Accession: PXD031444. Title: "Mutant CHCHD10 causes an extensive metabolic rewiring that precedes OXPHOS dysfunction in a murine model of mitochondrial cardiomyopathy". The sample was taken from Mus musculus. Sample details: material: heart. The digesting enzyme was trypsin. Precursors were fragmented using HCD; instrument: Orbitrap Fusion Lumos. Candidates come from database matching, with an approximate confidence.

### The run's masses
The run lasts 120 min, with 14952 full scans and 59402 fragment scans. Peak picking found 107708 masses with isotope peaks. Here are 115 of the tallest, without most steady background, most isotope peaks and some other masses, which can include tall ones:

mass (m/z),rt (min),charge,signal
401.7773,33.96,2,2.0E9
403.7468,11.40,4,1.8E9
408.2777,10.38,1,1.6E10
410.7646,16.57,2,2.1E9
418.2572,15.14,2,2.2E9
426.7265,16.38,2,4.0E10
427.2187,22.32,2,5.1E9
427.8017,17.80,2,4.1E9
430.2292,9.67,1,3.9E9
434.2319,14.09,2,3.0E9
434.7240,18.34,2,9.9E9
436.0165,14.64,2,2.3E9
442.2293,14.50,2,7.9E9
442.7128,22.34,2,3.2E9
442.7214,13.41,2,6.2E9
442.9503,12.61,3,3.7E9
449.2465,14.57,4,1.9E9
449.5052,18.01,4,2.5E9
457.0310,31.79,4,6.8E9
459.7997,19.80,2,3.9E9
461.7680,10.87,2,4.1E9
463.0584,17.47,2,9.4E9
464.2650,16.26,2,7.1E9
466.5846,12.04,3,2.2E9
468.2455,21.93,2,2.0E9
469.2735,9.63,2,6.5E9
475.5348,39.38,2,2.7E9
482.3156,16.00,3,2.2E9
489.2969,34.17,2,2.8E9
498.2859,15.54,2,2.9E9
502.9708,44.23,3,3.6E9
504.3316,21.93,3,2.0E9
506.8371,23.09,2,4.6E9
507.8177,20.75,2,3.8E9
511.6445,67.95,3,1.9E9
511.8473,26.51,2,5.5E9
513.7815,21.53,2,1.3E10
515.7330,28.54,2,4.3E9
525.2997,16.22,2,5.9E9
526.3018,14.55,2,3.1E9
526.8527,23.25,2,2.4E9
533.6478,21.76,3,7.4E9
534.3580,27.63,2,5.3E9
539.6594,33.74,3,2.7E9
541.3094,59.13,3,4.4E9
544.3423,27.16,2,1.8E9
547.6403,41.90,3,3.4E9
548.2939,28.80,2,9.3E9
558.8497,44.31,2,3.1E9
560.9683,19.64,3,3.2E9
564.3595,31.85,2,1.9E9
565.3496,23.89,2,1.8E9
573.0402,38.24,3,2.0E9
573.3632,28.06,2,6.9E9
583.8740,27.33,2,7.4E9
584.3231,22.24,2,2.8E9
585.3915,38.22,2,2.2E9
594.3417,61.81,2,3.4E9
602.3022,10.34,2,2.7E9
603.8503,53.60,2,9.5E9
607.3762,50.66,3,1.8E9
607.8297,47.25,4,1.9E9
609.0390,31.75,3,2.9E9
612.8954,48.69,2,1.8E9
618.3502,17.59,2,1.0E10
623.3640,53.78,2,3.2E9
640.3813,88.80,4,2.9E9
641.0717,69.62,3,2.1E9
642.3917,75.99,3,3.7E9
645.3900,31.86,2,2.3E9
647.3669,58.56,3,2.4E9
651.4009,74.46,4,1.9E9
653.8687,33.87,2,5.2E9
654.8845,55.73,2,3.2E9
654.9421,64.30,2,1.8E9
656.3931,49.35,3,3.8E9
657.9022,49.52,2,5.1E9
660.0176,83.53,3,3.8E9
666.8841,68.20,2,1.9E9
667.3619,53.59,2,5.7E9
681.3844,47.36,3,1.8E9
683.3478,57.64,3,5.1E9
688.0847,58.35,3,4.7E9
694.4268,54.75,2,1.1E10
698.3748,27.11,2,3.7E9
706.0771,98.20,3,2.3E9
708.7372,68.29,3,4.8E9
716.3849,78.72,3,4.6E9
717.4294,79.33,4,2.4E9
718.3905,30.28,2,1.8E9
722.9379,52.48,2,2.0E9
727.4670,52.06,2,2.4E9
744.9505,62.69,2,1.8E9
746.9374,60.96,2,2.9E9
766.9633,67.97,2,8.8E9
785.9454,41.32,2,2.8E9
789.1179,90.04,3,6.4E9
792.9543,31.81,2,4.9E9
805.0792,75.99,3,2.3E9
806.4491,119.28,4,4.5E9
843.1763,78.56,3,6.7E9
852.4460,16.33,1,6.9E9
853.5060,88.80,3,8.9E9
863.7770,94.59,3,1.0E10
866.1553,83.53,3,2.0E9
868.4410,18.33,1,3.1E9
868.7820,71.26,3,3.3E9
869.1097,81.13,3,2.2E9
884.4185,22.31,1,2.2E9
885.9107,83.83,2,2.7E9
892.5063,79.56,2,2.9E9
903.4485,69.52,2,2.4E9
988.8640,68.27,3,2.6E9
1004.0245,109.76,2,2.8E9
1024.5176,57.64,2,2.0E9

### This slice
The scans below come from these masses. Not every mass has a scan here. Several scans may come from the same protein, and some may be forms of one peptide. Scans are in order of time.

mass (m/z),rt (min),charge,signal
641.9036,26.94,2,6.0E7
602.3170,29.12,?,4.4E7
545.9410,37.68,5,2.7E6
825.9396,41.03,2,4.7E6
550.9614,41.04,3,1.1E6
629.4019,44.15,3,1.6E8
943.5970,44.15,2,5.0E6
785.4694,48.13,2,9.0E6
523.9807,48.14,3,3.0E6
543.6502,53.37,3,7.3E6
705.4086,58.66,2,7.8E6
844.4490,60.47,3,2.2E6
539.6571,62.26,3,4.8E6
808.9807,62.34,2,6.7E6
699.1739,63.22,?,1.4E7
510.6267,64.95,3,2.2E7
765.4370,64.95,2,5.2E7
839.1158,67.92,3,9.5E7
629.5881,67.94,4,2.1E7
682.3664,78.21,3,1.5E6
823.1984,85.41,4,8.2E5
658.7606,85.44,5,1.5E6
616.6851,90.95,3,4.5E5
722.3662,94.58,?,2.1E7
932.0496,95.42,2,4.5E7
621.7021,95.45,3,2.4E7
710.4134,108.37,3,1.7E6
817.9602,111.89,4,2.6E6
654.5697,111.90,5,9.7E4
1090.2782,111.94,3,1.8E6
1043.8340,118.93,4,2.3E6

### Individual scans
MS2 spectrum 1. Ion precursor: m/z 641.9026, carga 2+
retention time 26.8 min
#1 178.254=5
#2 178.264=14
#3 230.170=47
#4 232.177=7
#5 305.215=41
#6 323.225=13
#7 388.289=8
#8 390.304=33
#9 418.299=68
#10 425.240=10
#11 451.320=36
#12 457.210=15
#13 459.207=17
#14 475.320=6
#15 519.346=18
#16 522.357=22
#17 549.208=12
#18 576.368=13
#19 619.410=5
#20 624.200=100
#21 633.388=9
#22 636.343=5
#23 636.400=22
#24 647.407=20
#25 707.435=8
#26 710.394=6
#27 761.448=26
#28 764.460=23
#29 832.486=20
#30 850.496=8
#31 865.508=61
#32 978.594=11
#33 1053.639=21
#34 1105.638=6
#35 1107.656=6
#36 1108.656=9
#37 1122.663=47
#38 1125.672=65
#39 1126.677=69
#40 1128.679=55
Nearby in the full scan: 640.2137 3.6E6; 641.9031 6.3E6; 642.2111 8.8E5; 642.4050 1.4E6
Fragment assignments: 451.320 [y1], 522.357 [y2], 636.400 [y3], 707.435 [y4], 764.460 [y5], 865.508 [y6], 418.299 [b1], 519.346 [b2], 576.368 [b3], 647.407 [b4], 761.448 [b5], 832.486 [b6], 390.304 [a1], 619.410 [a4], 633.388 [p-NH3++], 305.215 [tag ion]
Top hit: [TMTpro]-ITGANAK[TMTpro], firm

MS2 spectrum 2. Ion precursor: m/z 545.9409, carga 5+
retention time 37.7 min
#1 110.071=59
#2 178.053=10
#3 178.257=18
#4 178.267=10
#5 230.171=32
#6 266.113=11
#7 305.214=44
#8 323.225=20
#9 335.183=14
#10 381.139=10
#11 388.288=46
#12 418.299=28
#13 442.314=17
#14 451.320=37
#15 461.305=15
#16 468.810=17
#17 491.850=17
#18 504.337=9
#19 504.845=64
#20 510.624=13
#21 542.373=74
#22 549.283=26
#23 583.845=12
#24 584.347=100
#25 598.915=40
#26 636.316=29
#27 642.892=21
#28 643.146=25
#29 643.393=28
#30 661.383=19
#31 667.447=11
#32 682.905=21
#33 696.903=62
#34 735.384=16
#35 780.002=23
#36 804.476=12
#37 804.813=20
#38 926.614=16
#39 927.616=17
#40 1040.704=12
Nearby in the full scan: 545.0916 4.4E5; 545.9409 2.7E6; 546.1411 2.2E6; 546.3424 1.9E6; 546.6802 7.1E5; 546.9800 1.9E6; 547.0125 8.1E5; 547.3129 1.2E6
Fragment assignments: 451.320 [y1], 442.314 [y2++], 491.850 [y3++], 542.373 [y4++], 598.915 [y5++], 667.447 [y6++], 780.002 [y9++], 549.283 [b2], 636.316 [b3], 735.384 [b4], 584.347 [b5++], 661.383 [b7++], 696.903 [b8++], 510.624 [b9+++], 110.071 [Imm-H], 305.214 [tag ion]
Top hit: [TMTpro]-EDSVK[TMTpro]PGAHLTVK[TMTpro]K[TMTpro], firm

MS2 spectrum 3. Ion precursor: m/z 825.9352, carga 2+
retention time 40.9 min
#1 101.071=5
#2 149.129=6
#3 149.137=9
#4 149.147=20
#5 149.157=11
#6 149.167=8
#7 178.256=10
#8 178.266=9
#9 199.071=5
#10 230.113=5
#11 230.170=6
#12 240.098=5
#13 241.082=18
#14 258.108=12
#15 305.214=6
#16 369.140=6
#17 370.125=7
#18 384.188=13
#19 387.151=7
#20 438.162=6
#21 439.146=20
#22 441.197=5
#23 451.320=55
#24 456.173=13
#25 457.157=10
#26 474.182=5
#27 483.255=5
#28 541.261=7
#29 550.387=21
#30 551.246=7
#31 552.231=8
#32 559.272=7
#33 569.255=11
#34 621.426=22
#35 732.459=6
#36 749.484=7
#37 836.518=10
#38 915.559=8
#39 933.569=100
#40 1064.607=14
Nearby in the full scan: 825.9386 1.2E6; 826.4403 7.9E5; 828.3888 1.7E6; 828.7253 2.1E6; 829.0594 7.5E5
Fragment assignments: 451.320 [y1], 550.387 [y2], 621.426 [y3], 749.484 [y4], 836.518 [y5], 933.569 [y6], 1064.607 [y7], 258.108 [b2], 387.151 [b3], 474.182 [b4], 732.459 [y4-NH3], 915.559 [y6-H2O], 240.098 [b2-H2O], 241.082 [b2-NH3], 369.140 [b3-H2O], 370.125 [b3-NH3], 456.173 [b4-H2O], 457.157 [b4-NH3], 569.255 [b5-H2O], 101.071 [a1], 230.113 [a2], 384.188 [PSQA internal], 483.255 [PSQAV internal], 305.214 [tag ion]
Top hit: QEESLMPSQAVK[TMTpro], firm

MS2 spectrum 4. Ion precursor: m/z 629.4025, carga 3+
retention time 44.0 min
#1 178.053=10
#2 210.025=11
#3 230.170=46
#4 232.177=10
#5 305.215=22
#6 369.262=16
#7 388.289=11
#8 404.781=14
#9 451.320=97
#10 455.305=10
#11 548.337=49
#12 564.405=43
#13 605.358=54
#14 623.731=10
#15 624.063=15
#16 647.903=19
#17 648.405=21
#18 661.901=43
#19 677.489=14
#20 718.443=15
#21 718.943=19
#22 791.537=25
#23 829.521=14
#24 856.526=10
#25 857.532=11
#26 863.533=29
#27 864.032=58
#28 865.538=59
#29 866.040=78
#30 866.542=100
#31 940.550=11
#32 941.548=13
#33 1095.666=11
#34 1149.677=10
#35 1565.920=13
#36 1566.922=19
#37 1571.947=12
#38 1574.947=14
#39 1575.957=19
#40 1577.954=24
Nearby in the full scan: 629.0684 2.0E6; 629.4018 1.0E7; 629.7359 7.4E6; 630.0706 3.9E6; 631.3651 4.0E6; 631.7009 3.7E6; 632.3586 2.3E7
Fragment assignments: 451.320 [y1], 564.405 [y2], 677.489 [y3], 791.537 [y4], 1149.677 [y8], 369.262 [b1++], 404.781 [b2++], 455.305 [b3++], 1095.666 [b5], 548.337 [b5++], 605.358 [b6++], 661.901 [b7++], 718.443 [b8++], 623.731 [p-NH3+++], 305.215 [tag ion], 624.063 [p-NH3+++ 13C], 718.943 [b8++ 13C]
Top hit: [TMTpro]-K[TMTpro]ATADNLIK[TMTpro], firm

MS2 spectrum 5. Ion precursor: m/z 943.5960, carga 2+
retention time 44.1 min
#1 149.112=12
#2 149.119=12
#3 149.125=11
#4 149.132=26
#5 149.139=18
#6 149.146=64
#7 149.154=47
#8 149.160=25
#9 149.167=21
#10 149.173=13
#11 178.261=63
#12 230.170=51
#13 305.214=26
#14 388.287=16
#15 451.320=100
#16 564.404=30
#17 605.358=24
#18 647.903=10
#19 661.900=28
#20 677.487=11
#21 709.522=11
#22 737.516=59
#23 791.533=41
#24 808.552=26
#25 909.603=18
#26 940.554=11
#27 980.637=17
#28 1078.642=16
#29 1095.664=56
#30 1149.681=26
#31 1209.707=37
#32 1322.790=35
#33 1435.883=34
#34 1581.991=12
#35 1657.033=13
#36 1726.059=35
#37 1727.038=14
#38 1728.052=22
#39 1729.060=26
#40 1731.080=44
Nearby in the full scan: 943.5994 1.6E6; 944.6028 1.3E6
Same neutral mass as scan 4, at another charge and at about the same time. Recurring here: that scan's b5, b6++, b7++, y1, y2, y3, y4 and y8.
Fragment assignments: 451.320 [y1], 564.404 [y2], 677.487 [y3], 791.533 [y4], 1078.642 [y7], 1149.681 [y8], 737.516 [b1], 808.552 [b2], 909.603 [b3], 980.637 [b4], 1095.664 [b5], 1209.707 [b6], 605.358 [b6++], 1322.790 [b7], 661.900 [b7++], 1435.883 [b8], 709.522 [a1], 305.214 [tag ion]
Top hit: [TMTpro]-K[TMTpro]ATADNLIK[TMTpro], firm

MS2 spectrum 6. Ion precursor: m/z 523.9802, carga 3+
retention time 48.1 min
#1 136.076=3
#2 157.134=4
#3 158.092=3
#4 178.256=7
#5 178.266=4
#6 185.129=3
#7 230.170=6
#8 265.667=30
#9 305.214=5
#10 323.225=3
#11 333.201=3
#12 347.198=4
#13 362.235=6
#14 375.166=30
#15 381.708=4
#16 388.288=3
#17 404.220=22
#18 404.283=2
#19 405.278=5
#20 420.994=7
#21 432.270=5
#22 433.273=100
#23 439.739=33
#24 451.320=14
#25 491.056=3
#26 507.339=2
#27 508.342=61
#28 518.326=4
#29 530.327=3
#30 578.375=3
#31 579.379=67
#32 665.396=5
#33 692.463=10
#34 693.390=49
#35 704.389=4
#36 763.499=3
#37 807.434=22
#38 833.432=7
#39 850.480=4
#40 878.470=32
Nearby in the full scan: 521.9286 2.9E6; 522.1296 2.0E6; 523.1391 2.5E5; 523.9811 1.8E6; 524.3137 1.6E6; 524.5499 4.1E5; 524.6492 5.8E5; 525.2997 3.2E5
Fragment assignments: 451.320 [y1], 508.342 [y2], 579.379 [y3], 692.463 [y4], 763.499 [y5], 362.235 [b1], 433.273 [b2], 530.327 [b3], 693.390 [b4], 807.434 [b5], 878.470 [b6], 405.278 [a2], 665.396 [a4], 850.480 [a6], 157.134 [AL-CO internal], 185.129 [AL internal], 375.166 [PYN internal], 136.076 [Imm-Y], 305.214 [tag ion]
Top hit: [TMTpro]-GAPYNALAGK[TMTpro], firm

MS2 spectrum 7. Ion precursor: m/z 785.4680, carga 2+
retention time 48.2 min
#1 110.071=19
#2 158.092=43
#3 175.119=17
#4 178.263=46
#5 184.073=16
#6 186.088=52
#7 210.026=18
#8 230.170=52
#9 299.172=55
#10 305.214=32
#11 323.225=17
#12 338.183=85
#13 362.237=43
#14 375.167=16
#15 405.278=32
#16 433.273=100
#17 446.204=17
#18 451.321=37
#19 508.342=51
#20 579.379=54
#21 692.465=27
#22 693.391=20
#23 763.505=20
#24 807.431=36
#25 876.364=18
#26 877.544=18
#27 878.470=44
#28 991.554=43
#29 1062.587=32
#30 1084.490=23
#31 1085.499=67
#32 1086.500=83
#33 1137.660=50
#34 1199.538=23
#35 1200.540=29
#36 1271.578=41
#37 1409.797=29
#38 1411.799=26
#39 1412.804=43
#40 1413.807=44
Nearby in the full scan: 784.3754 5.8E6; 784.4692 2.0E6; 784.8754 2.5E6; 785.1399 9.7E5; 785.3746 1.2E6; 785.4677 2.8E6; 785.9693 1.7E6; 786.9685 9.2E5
The same neutral mass as scan 6, in a different charge state and at about the same time. Shared peaks include that scan's b4, b5, b6, y1, y2, y3, y4 and y5.
Fragment assignments: 451.321 [y1], 508.342 [y2], 579.379 [y3], 692.465 [y4], 763.505 [y5], 877.544 [y6], 1137.660 [y8], 362.237 [b1], 433.273 [b2], 693.391 [b4], 807.431 [b5], 878.470 [b6], 991.554 [b7], 1062.587 [b8], 405.278 [a2], 299.172 [NAL internal], 375.167 [PYN internal], 446.204 [APYN internal], 305.214 [tag ion]
Top hit: [TMTpro]-GAPYNALAGK[TMTpro], firm

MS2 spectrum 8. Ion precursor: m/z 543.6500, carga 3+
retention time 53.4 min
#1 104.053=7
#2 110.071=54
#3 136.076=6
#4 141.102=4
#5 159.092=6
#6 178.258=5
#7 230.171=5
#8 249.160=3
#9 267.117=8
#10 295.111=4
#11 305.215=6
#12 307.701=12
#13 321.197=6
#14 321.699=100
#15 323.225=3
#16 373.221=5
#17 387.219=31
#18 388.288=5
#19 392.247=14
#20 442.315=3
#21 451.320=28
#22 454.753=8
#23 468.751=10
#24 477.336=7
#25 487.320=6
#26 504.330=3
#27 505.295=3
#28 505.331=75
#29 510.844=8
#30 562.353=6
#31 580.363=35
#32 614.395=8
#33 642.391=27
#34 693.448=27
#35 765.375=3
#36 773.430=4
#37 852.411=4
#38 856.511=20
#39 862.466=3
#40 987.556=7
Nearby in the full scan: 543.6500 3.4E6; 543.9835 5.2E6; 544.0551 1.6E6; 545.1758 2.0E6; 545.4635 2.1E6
Fragment assignments: 451.320 [y1], 580.363 [y2], 693.448 [y3], 856.511 [y4], 987.556 [y5], 392.247 [b1], 505.331 [b2], 642.391 [b3], 321.699 [b3++], 773.430 [b4], 387.219 [b4++], 468.751 [b5++], 562.353 [y2-H2O], 487.320 [b2-H2O], 477.336 [a2], 614.395 [a3], 267.117 [MY-CO internal], 295.111 [MY internal], 104.053 [Imm-M], 110.071 [Imm-H], 136.076 [Imm-Y], 305.215 [tag ion]
Top hit: [TMTpro]-SLHMYLEK[TMTpro], firm

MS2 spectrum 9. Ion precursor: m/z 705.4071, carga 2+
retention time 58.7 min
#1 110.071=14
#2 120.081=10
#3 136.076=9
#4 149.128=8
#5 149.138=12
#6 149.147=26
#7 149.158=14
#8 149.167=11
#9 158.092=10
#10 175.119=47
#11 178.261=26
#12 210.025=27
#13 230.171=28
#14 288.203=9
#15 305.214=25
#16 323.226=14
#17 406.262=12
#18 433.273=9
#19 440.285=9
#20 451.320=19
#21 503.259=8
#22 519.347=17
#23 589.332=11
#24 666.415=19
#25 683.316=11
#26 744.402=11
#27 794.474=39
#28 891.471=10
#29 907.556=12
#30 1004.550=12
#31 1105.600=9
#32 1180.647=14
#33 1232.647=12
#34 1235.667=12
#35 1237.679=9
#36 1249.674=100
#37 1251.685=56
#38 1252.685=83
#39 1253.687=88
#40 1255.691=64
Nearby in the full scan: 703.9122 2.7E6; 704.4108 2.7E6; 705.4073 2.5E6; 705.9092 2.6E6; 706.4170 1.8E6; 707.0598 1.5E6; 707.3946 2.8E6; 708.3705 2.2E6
Fragment assignments: 175.119 [y1], 503.259 [y4], 744.402 [y6], 891.471 [y7], 1004.550 [y8], 406.262 [b1], 519.347 [b2], 666.415 [b3], 794.474 [b4], 907.556 [b5], 158.092 [y1-NH3], 120.081 [Imm-F], 305.214 [tag ion]
Top hit: [TMTpro]-TLFQIQAER, firm

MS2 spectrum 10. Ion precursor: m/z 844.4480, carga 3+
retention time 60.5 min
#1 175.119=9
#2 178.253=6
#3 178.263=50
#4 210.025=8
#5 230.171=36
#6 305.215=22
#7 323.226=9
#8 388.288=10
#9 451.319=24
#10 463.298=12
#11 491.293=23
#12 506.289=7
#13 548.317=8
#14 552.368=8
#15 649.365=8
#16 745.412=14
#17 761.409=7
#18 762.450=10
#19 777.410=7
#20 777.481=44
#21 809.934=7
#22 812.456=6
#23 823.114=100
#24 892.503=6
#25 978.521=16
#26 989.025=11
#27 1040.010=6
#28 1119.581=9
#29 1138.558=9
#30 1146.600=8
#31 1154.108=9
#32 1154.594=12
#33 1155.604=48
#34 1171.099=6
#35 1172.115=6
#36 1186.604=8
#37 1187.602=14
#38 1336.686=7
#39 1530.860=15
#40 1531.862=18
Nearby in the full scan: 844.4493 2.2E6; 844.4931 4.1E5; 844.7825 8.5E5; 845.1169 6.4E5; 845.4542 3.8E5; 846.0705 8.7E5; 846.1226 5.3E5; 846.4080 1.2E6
Fragment assignments: 451.319 [y1], 552.368 [y2], 777.481 [y4], 892.503 [y5], 777.410 [y10++], 491.293 [b1], 548.317 [b2], 649.365 [b3], 762.450 [b4], 978.521 [b6], 1138.558 [b7], 1336.686 [b9], 745.412 [y10-CH4SO++], 463.298 [a1], 823.114 [p-CH4SO+++], 305.215 [tag ion]
Top hit: [TMTpro]-WGTLTDC[Carbamidomethyl]VVM[Oxidation]RDPQTK[TMTpro], firm

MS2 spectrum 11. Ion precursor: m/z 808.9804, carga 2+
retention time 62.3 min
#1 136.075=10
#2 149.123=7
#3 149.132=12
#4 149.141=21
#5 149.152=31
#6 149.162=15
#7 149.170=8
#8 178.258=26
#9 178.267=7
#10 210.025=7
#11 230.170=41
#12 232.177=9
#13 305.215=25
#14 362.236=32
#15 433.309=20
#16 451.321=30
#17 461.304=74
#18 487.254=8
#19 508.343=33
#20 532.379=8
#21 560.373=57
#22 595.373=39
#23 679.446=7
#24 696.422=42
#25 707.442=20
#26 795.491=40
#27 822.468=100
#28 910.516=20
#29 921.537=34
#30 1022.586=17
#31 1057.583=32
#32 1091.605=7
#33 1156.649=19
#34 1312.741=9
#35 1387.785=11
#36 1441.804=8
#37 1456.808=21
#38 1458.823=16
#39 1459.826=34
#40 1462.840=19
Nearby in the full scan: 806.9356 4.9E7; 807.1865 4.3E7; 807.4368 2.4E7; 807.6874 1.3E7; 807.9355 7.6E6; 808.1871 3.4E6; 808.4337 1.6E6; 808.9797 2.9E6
Fragment assignments: 451.321 [y1], 508.343 [y2], 595.373 [y3], 696.422 [y4], 795.491 [y5], 910.516 [y6], 1057.583 [y7], 1156.649 [y8], 362.236 [b1], 461.304 [b2], 560.373 [b3], 707.442 [b4], 822.468 [b5], 921.537 [b6], 1022.586 [b7], 1091.605 [b8-H2O], 433.309 [a2], 532.379 [a3], 679.446 [a4], 305.215 [tag ion]
Top hit: [TMTpro]-GVVFDVTSGK[TMTpro], firm

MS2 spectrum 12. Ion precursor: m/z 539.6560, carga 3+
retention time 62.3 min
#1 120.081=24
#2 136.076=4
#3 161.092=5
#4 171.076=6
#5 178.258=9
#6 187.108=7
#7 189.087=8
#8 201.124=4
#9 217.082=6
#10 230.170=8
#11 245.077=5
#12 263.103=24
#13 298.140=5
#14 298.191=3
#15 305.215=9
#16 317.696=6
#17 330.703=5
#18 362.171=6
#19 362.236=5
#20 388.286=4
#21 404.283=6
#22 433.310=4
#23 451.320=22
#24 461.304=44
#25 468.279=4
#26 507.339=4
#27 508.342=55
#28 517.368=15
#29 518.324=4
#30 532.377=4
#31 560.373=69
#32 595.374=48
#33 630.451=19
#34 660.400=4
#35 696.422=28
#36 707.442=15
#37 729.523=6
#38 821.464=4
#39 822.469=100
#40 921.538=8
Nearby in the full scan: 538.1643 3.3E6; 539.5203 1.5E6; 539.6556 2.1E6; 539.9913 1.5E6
The same neutral mass as scan 11, at another charge and at about the same time. Recurring here: scan 11's b3, b4, b5, b6, y1, y2, y3 and y4.
Fragment assignments: 451.320 [y1], 508.342 [y2], 595.374 [y3], 298.191 [y3++], 696.422 [y4], 362.236 [b1], 461.304 [b2], 560.373 [b3], 707.442 [b4], 822.469 [b5], 921.538 [b6], 433.310 [a2], 532.377 [a3], 161.092 [TS-CO internal], 171.076 [TS-H2O internal], 189.087 [TS internal], 201.124 [VT internal], 263.103 [FD internal], 362.171 [VFD internal], 120.081 [Imm-F], 305.215 [tag ion]
Top hit: [TMTpro]-GVVFDVTSGK[TMTpro], firm

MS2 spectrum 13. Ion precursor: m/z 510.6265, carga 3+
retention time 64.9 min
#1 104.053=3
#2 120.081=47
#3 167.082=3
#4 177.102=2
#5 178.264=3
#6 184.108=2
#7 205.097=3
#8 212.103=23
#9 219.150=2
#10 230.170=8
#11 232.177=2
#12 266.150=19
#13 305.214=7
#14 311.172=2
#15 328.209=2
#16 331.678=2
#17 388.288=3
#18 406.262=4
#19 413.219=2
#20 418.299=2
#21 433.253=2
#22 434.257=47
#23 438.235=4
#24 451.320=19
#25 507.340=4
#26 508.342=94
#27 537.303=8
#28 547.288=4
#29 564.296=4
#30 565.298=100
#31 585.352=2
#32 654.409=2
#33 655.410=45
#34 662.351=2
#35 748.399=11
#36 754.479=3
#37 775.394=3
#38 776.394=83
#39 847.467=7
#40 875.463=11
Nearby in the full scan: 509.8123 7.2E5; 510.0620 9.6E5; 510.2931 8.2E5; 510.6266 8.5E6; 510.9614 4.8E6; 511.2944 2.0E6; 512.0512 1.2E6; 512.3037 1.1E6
Fragment assignments: 451.320 [y1], 508.342 [y2], 655.410 [y3], 328.209 [y3++], 754.479 [y4], 434.257 [b1], 565.298 [b2], 662.351 [b3], 776.394 [b4], 875.463 [b5], 547.288 [b2-H2O], 406.262 [a1], 537.303 [a2], 748.399 [a4], 847.467 [a5], 177.102 [FG-CO internal], 184.108 [PN-CO internal], 205.097 [FG internal], 212.103 [PN internal], 311.172 [PNV internal], 104.053 [Imm-M], 120.081 [Imm-F], 305.214 [tag ion]
Top hit: [TMTpro]-EMPNVFGK[TMTpro], firm

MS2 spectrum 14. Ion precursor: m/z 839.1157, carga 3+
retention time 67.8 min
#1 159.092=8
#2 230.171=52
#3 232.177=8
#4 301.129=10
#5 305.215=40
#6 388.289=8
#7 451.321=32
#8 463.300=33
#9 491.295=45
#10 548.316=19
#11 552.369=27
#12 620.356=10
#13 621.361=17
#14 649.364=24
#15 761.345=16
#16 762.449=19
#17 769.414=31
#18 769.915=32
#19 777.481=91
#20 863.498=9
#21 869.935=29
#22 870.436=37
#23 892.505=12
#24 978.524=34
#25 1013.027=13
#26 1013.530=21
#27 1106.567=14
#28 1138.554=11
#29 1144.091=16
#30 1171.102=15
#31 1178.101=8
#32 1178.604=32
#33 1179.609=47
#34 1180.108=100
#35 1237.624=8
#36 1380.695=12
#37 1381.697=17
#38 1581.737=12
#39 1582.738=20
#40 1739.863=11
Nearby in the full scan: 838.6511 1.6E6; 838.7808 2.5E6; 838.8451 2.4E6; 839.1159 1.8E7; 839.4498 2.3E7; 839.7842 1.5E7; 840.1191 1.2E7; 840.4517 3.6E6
Compared with scan 10, this peptide measures about 16.00 Da lighter. Shared peaks include that scan's b3, b4, b6, b7, y1, y2, y4 and y5. Moved by the same mass, divided by the ion's charge: scan 10's y10++ to 769.414.
Fragment assignments: 451.321 [y1], 552.369 [y2], 777.481 [y4], 892.505 [y5], 769.414 [y10++], 1013.027 [y15++], 491.295 [b1], 548.316 [b2], 649.364 [b3], 762.449 [b4], 863.498 [b5], 978.524 [b6], 1138.554 [b7], 1237.624 [b8], 869.935 [b12++], 463.300 [a1], 159.092 [Imm-W], 305.215 [tag ion], 769.915 [y10++ 13C], 870.436 [b12++ 13C], 1013.530 [y15++ 13C]
Top hit: [TMTpro]-WGTLTDC[Carbamidomethyl]VVMRDPQTK[TMTpro], firm

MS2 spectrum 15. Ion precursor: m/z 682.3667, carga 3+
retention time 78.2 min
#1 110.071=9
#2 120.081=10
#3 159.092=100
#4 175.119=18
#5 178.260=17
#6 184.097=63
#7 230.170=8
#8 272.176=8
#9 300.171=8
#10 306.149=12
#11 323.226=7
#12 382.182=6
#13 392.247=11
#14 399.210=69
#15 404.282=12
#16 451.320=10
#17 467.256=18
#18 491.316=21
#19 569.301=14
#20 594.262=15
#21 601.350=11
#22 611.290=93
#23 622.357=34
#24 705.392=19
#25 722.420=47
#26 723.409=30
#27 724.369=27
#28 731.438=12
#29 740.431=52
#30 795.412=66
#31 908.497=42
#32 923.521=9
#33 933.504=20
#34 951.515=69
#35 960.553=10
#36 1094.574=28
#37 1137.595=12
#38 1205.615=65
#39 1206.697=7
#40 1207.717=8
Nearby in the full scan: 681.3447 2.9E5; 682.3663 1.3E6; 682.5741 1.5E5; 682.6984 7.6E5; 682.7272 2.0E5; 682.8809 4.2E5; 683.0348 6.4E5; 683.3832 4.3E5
Fragment assignments: 175.119 [y1], 399.210 [y3], 611.290 [y5], 306.149 [y5++], 724.369 [y6], 795.412 [y7], 908.497 [y8], 1094.574 [y9], 392.247 [b1], 491.316 [b2], 622.357 [b3], 723.409 [b4], 951.515 [b5], 1137.595 [b6], 569.301 [b6++], 382.182 [y3-NH3], 594.262 [y5-NH3], 705.392 [b4-H2O], 933.504 [b5-H2O], 467.256 [b5-H2O++], 923.521 [a5], 272.176 [WL-CO internal], 300.171 [WL internal], 110.071 [Imm-H], 159.092 [Imm-W]
Top hit: [TMTpro]-SVMTK[Succinyl]WLAIPDHSR, good

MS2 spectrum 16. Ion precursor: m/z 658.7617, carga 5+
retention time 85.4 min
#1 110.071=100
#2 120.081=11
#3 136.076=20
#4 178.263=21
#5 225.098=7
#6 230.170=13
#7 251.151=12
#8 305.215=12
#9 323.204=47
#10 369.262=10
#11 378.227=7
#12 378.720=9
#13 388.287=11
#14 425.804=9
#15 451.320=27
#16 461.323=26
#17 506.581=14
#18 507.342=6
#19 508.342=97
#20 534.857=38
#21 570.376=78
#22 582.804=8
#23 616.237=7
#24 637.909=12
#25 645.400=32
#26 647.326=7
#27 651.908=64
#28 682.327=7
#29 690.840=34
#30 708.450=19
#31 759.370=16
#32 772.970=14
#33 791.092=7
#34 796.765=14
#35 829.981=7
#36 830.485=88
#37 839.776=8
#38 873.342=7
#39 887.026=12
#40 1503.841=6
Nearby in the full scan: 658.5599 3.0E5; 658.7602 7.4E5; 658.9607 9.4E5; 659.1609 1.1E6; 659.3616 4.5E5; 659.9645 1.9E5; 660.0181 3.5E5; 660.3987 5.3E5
Fragment assignments: 451.320 [y1], 508.342 [y2], 645.400 [y3], 323.204 [y3++], 582.804 [y7++], 647.326 [y8++], 690.840 [y9++], 759.370 [y10++], 506.581 [y10+++], 369.262 [b1++], 425.804 [b2++], 461.323 [b3++], 534.857 [b4++], 570.376 [b5++], 651.908 [b6++], 708.450 [b7++], 772.970 [b8++], 830.485 [b9++], 887.026 [b10++], 796.765 [b15+++], 839.776 [b16+++], 378.720 [y4-NH3++], 682.327 [y9-NH3++], 225.098 [HS internal], 251.151 [LH internal], 110.071 [Imm-H], 120.081 [Imm-F], 136.076 [Imm-Y], 305.215 [tag ion]
Top hit: [TMTpro]-K[TMTpro]LAFAYLEDLHSEFDEQHGK[TMTpro], firm

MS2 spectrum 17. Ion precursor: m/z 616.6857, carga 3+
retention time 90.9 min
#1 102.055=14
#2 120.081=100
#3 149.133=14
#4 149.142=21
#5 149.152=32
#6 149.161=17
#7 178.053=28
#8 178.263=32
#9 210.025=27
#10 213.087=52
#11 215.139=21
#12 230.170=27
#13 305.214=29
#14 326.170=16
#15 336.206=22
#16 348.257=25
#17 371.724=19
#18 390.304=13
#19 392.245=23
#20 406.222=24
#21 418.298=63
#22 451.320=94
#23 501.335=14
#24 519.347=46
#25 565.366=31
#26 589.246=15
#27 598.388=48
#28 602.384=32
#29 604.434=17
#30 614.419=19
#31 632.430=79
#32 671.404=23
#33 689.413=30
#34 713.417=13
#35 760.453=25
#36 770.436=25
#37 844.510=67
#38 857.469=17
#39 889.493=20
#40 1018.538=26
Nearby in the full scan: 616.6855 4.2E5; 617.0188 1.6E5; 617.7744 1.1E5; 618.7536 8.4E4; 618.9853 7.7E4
Fragment assignments: 451.320 [y1], 598.388 [y2], 713.417 [y3], 770.436 [y4], 857.469 [y5], 418.298 [b1], 519.347 [b2], 632.430 [b3], 844.510 [b5], 501.335 [b2-H2O], 614.419 [b3-H2O], 390.304 [a1], 604.434 [a3], 213.087 [PD internal], 215.139 [TL internal], 326.170 [LPD internal], 120.081 [Imm-F], 305.214 [tag ion]
Top hit: [TMTpro]-ITLPDFSGDFK[TMTpro], firm

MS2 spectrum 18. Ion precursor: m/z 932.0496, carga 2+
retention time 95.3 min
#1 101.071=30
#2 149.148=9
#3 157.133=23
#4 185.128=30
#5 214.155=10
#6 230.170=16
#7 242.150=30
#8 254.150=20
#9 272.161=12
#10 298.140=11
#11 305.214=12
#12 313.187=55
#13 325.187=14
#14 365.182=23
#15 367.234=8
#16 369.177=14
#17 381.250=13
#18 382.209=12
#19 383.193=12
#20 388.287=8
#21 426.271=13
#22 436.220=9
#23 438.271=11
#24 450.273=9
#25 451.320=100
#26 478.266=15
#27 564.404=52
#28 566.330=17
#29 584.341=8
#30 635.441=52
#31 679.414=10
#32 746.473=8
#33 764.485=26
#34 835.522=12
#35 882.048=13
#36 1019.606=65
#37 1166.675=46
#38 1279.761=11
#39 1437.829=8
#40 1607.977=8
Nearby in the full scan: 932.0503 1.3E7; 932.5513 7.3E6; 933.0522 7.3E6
Fragment assignments: 451.320 [y1], 564.404 [y2], 635.441 [y3], 764.485 [y4], 835.522 [y5], 1019.606 [y7], 1166.675 [y8], 1279.761 [y9], 1437.829 [y11], 185.128 [b2], 313.187 [b3], 426.271 [b4], 584.341 [b6], 746.473 [y4-H2O], 566.330 [b6-H2O], 679.414 [b7-H2O], 157.133 [a2], 214.155 [LQ-CO internal], 242.150 [LQ internal], 254.150 [LGT-H2O internal], 272.161 [LGT internal], 298.140 [PAE internal], 369.177 [PAEA internal], 101.071 [Imm-Q], 305.214 [tag ion]
Top hit: ALQLGTLFSPAEALK[TMTpro], firm

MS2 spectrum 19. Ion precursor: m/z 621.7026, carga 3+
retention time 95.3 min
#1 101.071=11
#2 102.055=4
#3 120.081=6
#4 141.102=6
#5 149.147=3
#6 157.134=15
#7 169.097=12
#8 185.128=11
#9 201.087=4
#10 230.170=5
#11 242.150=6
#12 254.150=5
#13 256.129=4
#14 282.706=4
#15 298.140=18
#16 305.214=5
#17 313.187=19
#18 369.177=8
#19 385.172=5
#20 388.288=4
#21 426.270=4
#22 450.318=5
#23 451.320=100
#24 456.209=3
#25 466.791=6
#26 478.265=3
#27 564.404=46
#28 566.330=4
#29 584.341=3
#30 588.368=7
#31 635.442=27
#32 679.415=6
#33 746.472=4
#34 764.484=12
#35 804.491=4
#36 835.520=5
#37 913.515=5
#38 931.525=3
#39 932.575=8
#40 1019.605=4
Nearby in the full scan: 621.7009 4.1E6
Same neutral mass as scan 18, at another charge and at about the same time. The peaks in common include scan 18's b4, b6, y1, y2, y3, y4, y5 and y7.
Fragment assignments: 451.320 [y1], 564.404 [y2], 282.706 [y2++], 635.442 [y3], 764.484 [y4], 835.520 [y5], 932.575 [y6], 466.791 [y6++], 1019.605 [y7], 185.128 [b2], 313.187 [b3], 426.270 [b4], 584.341 [b6], 931.525 [b9], 746.472 [y4-H2O], 566.330 [b6-H2O], 679.415 [b7-H2O], 913.515 [b9-H2O], 157.134 [a2], 141.102 [PA-CO internal], 169.097 [PA internal], 201.087 [AE internal], 242.150 [LQ internal], 256.129 [SPA internal], 298.140 [PAE internal], 369.177 [PAEA internal], 385.172 [SPAE internal], 101.071 [Imm-Q], 102.055 [Imm-E], 120.081 [Imm-F], 305.214 [tag ion]
Top hit: ALQLGTLFSPAEALK[TMTpro], firm

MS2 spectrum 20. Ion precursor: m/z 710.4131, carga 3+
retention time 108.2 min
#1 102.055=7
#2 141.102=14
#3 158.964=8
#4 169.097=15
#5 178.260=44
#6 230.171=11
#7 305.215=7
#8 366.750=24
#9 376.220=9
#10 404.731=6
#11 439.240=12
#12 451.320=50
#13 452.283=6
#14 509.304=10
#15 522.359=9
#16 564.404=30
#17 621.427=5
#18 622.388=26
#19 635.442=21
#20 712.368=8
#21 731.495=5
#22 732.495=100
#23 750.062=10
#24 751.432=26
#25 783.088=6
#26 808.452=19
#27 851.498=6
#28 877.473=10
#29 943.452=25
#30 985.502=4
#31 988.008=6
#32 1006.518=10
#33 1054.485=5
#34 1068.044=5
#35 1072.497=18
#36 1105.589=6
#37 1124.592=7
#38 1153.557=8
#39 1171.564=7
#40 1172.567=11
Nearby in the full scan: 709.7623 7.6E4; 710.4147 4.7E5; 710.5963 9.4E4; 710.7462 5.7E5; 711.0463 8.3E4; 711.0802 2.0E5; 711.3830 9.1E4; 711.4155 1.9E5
Fragment assignments: none
Top hit: unknown

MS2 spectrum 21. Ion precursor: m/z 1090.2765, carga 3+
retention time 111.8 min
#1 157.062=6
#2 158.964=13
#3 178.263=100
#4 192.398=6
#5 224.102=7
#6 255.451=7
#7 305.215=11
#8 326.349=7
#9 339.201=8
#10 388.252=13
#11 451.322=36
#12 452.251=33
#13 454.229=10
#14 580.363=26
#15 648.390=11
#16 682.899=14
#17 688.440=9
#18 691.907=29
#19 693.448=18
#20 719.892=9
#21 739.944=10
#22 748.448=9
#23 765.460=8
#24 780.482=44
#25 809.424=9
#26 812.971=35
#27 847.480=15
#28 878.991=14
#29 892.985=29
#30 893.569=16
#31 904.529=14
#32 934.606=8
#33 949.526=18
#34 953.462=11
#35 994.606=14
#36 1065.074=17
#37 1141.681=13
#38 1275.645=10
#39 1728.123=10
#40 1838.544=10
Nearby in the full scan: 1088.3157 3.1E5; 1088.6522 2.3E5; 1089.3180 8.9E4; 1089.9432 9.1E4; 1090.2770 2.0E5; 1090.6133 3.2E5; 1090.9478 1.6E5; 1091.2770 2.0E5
Fragment assignments: 451.322 [y1], 580.363 [y2], 693.448 [y3], 780.482 [y4], 893.569 [y5], 994.606 [y6], 1141.681 [y7], 688.440 [b3], 648.390 [b9++], 691.907 [b10++], 748.448 [b11++], 812.971 [b12++], 892.985 [b13++], 949.526 [b14++], 682.899 [b10-H2O++], 739.944 [b11-NH3++], 305.215 [tag ion]
Top hit: [TMTpro]-LRNPPVNSLSLEC[Carbamidomethyl]LTEFTISLEK[TMTpro], firm

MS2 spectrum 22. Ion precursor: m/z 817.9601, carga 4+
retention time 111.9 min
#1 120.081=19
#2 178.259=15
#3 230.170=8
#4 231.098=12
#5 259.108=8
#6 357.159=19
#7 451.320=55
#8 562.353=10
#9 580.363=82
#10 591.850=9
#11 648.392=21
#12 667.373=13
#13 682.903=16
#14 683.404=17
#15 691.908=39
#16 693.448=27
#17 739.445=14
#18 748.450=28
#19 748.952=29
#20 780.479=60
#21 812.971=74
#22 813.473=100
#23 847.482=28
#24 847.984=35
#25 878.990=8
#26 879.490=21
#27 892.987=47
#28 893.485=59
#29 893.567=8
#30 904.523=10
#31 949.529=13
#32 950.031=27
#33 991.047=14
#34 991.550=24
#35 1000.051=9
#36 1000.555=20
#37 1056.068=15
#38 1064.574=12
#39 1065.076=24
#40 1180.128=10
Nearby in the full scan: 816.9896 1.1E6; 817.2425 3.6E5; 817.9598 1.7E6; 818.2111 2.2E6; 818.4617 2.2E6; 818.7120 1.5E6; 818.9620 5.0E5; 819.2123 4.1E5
The same neutral mass as scan 21, at another charge and at about the same time. Shared peaks include that scan's b12++, b13++, b14++, y1, y2, y3, y4 and y5.
Fragment assignments: 451.320 [y1], 580.363 [y2], 693.448 [y3], 780.479 [y4], 893.567 [y5], 591.850 [b8++], 648.392 [b9++], 691.908 [b10++], 748.450 [b11++], 812.971 [b12++], 892.987 [b13++], 949.529 [b14++], 1000.051 [b15++], 1064.574 [b16++], 562.353 [y2-H2O], 682.903 [b10-H2O++], 739.445 [b11-H2O++], 991.047 [b15-H2O++], 1056.068 [b16-NH3++], 1180.128 [b18-NH3++], 231.098 [TE internal], 120.081 [Imm-F], 683.404 [b10-H2O++ 13C], 748.952 [b11++ 13C], 813.473 [b12++ 13C], 893.485 [b13++ 13C], 950.031 [b14++ 13C], 991.550 [b15-H2O++ 13C], 1000.555 [b15++ 13C], 1065.076 [b16++ 13C]
Top hit: [TMTpro]-LRNPPVNSLSLEC[Carbamidomethyl]LTEFTISLEK[TMTpro], firm

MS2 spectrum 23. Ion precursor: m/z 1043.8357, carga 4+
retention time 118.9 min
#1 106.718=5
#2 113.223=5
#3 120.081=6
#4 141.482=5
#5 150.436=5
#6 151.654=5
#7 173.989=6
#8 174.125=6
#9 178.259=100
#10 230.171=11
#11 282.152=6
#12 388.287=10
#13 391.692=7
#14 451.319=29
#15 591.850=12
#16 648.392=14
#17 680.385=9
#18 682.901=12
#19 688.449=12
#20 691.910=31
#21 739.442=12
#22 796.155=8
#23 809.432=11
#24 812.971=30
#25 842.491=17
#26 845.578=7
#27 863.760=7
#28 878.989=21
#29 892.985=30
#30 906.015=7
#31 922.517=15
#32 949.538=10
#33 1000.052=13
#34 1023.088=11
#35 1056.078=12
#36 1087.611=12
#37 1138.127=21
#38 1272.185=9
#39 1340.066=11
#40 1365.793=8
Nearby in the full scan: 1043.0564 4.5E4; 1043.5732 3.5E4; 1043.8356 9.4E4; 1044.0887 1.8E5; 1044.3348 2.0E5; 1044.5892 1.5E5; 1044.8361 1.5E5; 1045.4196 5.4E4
Compared with scan 22, this peptide measures about 903.50 Da heavier. The peaks in common include scan 22's b8++, b9++, b10++, b12++, b13++, b14++, b15++ and y1.
Fragment assignments: 451.319 [y1], 680.385 [y3], 809.432 [y4], 922.517 [y5], 842.491 [y9++], 1023.088 [y12++], 1087.611 [y13++], 688.449 [b3], 591.850 [b8++], 648.392 [b9++], 691.910 [b10++], 812.971 [b12++], 892.985 [b13++], 949.538 [b14++], 1000.052 [b15++], 1365.793 [b10-NH3], 682.901 [b10-H2O++], 739.442 [b11-H2O++], 120.081 [Imm-F]
Top hit: [TMTpro]-LRNPPVNSLSLEC[Carbamidomethyl]LTEFTISLEK[TMTpro]LENDK[TMTpro], firm

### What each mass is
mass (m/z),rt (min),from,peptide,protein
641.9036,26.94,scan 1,[TMTpro]-ITGANAK[TMTpro],Ehd1 (or a close relative)
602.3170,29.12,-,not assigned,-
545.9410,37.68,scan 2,[TMTpro]-EDSVK[TMTpro]PGAHLTVK[TMTpro]K[TMTpro],Hnrnpa3
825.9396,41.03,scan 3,QEESLMPSQAVK[TMTpro],Ehd1
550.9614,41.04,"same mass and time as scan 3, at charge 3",QEESLMPSQAVK[TMTpro],Ehd1
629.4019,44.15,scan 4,[TMTpro]-K[TMTpro]ATADNLIK[TMTpro],Eci1
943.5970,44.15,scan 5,[TMTpro]-K[TMTpro]ATADNLIK[TMTpro],Eci1
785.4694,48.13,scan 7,[TMTpro]-GAPYNALAGK[TMTpro],Nenf
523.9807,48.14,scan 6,[TMTpro]-GAPYNALAGK[TMTpro],Nenf
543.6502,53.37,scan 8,[TMTpro]-SLHMYLEK[TMTpro],Eci1
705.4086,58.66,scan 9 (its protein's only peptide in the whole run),[TMTpro]-TLFQIQAER,Uap1 (rests on one peptide)
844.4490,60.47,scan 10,[TMTpro]-WGTLTDC[Carbamidomethyl]VVM[Oxidation]RDPQTK[TMTpro],Hnrnpa3
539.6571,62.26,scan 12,[TMTpro]-GVVFDVTSGK[TMTpro],Nenf
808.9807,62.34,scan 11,[TMTpro]-GVVFDVTSGK[TMTpro],Nenf
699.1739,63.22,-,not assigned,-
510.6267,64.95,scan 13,[TMTpro]-EMPNVFGK[TMTpro],Ehd1
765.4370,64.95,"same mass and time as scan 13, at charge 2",[TMTpro]-EMPNVFGK[TMTpro],Ehd1
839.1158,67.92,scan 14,[TMTpro]-WGTLTDC[Carbamidomethyl]VVMRDPQTK[TMTpro],Hnrnpa3
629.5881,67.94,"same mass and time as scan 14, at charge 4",[TMTpro]-WGTLTDC[Carbamidomethyl]VVMRDPQTK[TMTpro],Hnrnpa3
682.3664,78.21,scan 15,[TMTpro]-SVMTK[Succinyl]WLAIPDHSR,Eci1
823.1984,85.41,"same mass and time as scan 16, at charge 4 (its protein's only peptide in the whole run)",[TMTpro]-K[TMTpro]LAFAYLEDLHSEFDEQHGK[TMTpro],Sec22b (rests on one peptide)
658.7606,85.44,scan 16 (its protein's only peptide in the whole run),[TMTpro]-K[TMTpro]LAFAYLEDLHSEFDEQHGK[TMTpro],Sec22b (rests on one peptide)
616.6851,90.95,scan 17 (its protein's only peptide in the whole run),[TMTpro]-ITLPDFSGDFK[TMTpro],Lbp (rests on one peptide)
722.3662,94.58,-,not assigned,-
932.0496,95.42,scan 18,ALQLGTLFSPAEALK[TMTpro],Eci1
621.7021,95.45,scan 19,ALQLGTLFSPAEALK[TMTpro],Eci1
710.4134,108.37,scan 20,not assigned,-
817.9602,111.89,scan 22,[TMTpro]-LRNPPVNSLSLEC[Carbamidomethyl]LTEFTISLEK[TMTpro],Eci1
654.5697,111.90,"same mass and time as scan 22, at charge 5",[TMTpro]-LRNPPVNSLSLEC[Carbamidomethyl]LTEFTISLEK[TMTpro],Eci1
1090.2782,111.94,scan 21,[TMTpro]-LRNPPVNSLSLEC[Carbamidomethyl]LTEFTISLEK[TMTpro],Eci1
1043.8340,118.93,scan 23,[TMTpro]-LRNPPVNSLSLEC[Carbamidomethyl]LTEFTISLEK[TMTpro]LENDK[TMTpro],Eci1

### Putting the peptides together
- Scans 1, 3 and 13: 3 peptides of EH domain-containing protein 1 (Ehd1, Q9WVK4). These scans cover residues 317-324, 399-410 and 462-468 of its 534 residues. 1 of the peptides could also come from a close relative.
- Scans 2, 10 and 14: 2 peptides of Heterogeneous nuclear ribonucleoprotein A3 (Hnrnpa3, Q8BG05). These scans cover residues 58-73 and 114-127 of its 379 residues.
- Scans 4, 5, 8, 15, 18, 19, 21, 22 and 23: 6 peptides of Enoyl-CoA delta isomerase 1, mitochondrial (Eci1, P42125). These scans cover residues 49-76, 192-206, 225-238, 247-255 and 276-283 of its 289 residues.
- Scans 6, 7, 11 and 12: 2 peptides of Neudesin (Nenf, Q9CQ45). These scans cover residues 69-78 and 84-93 of its 171 residues.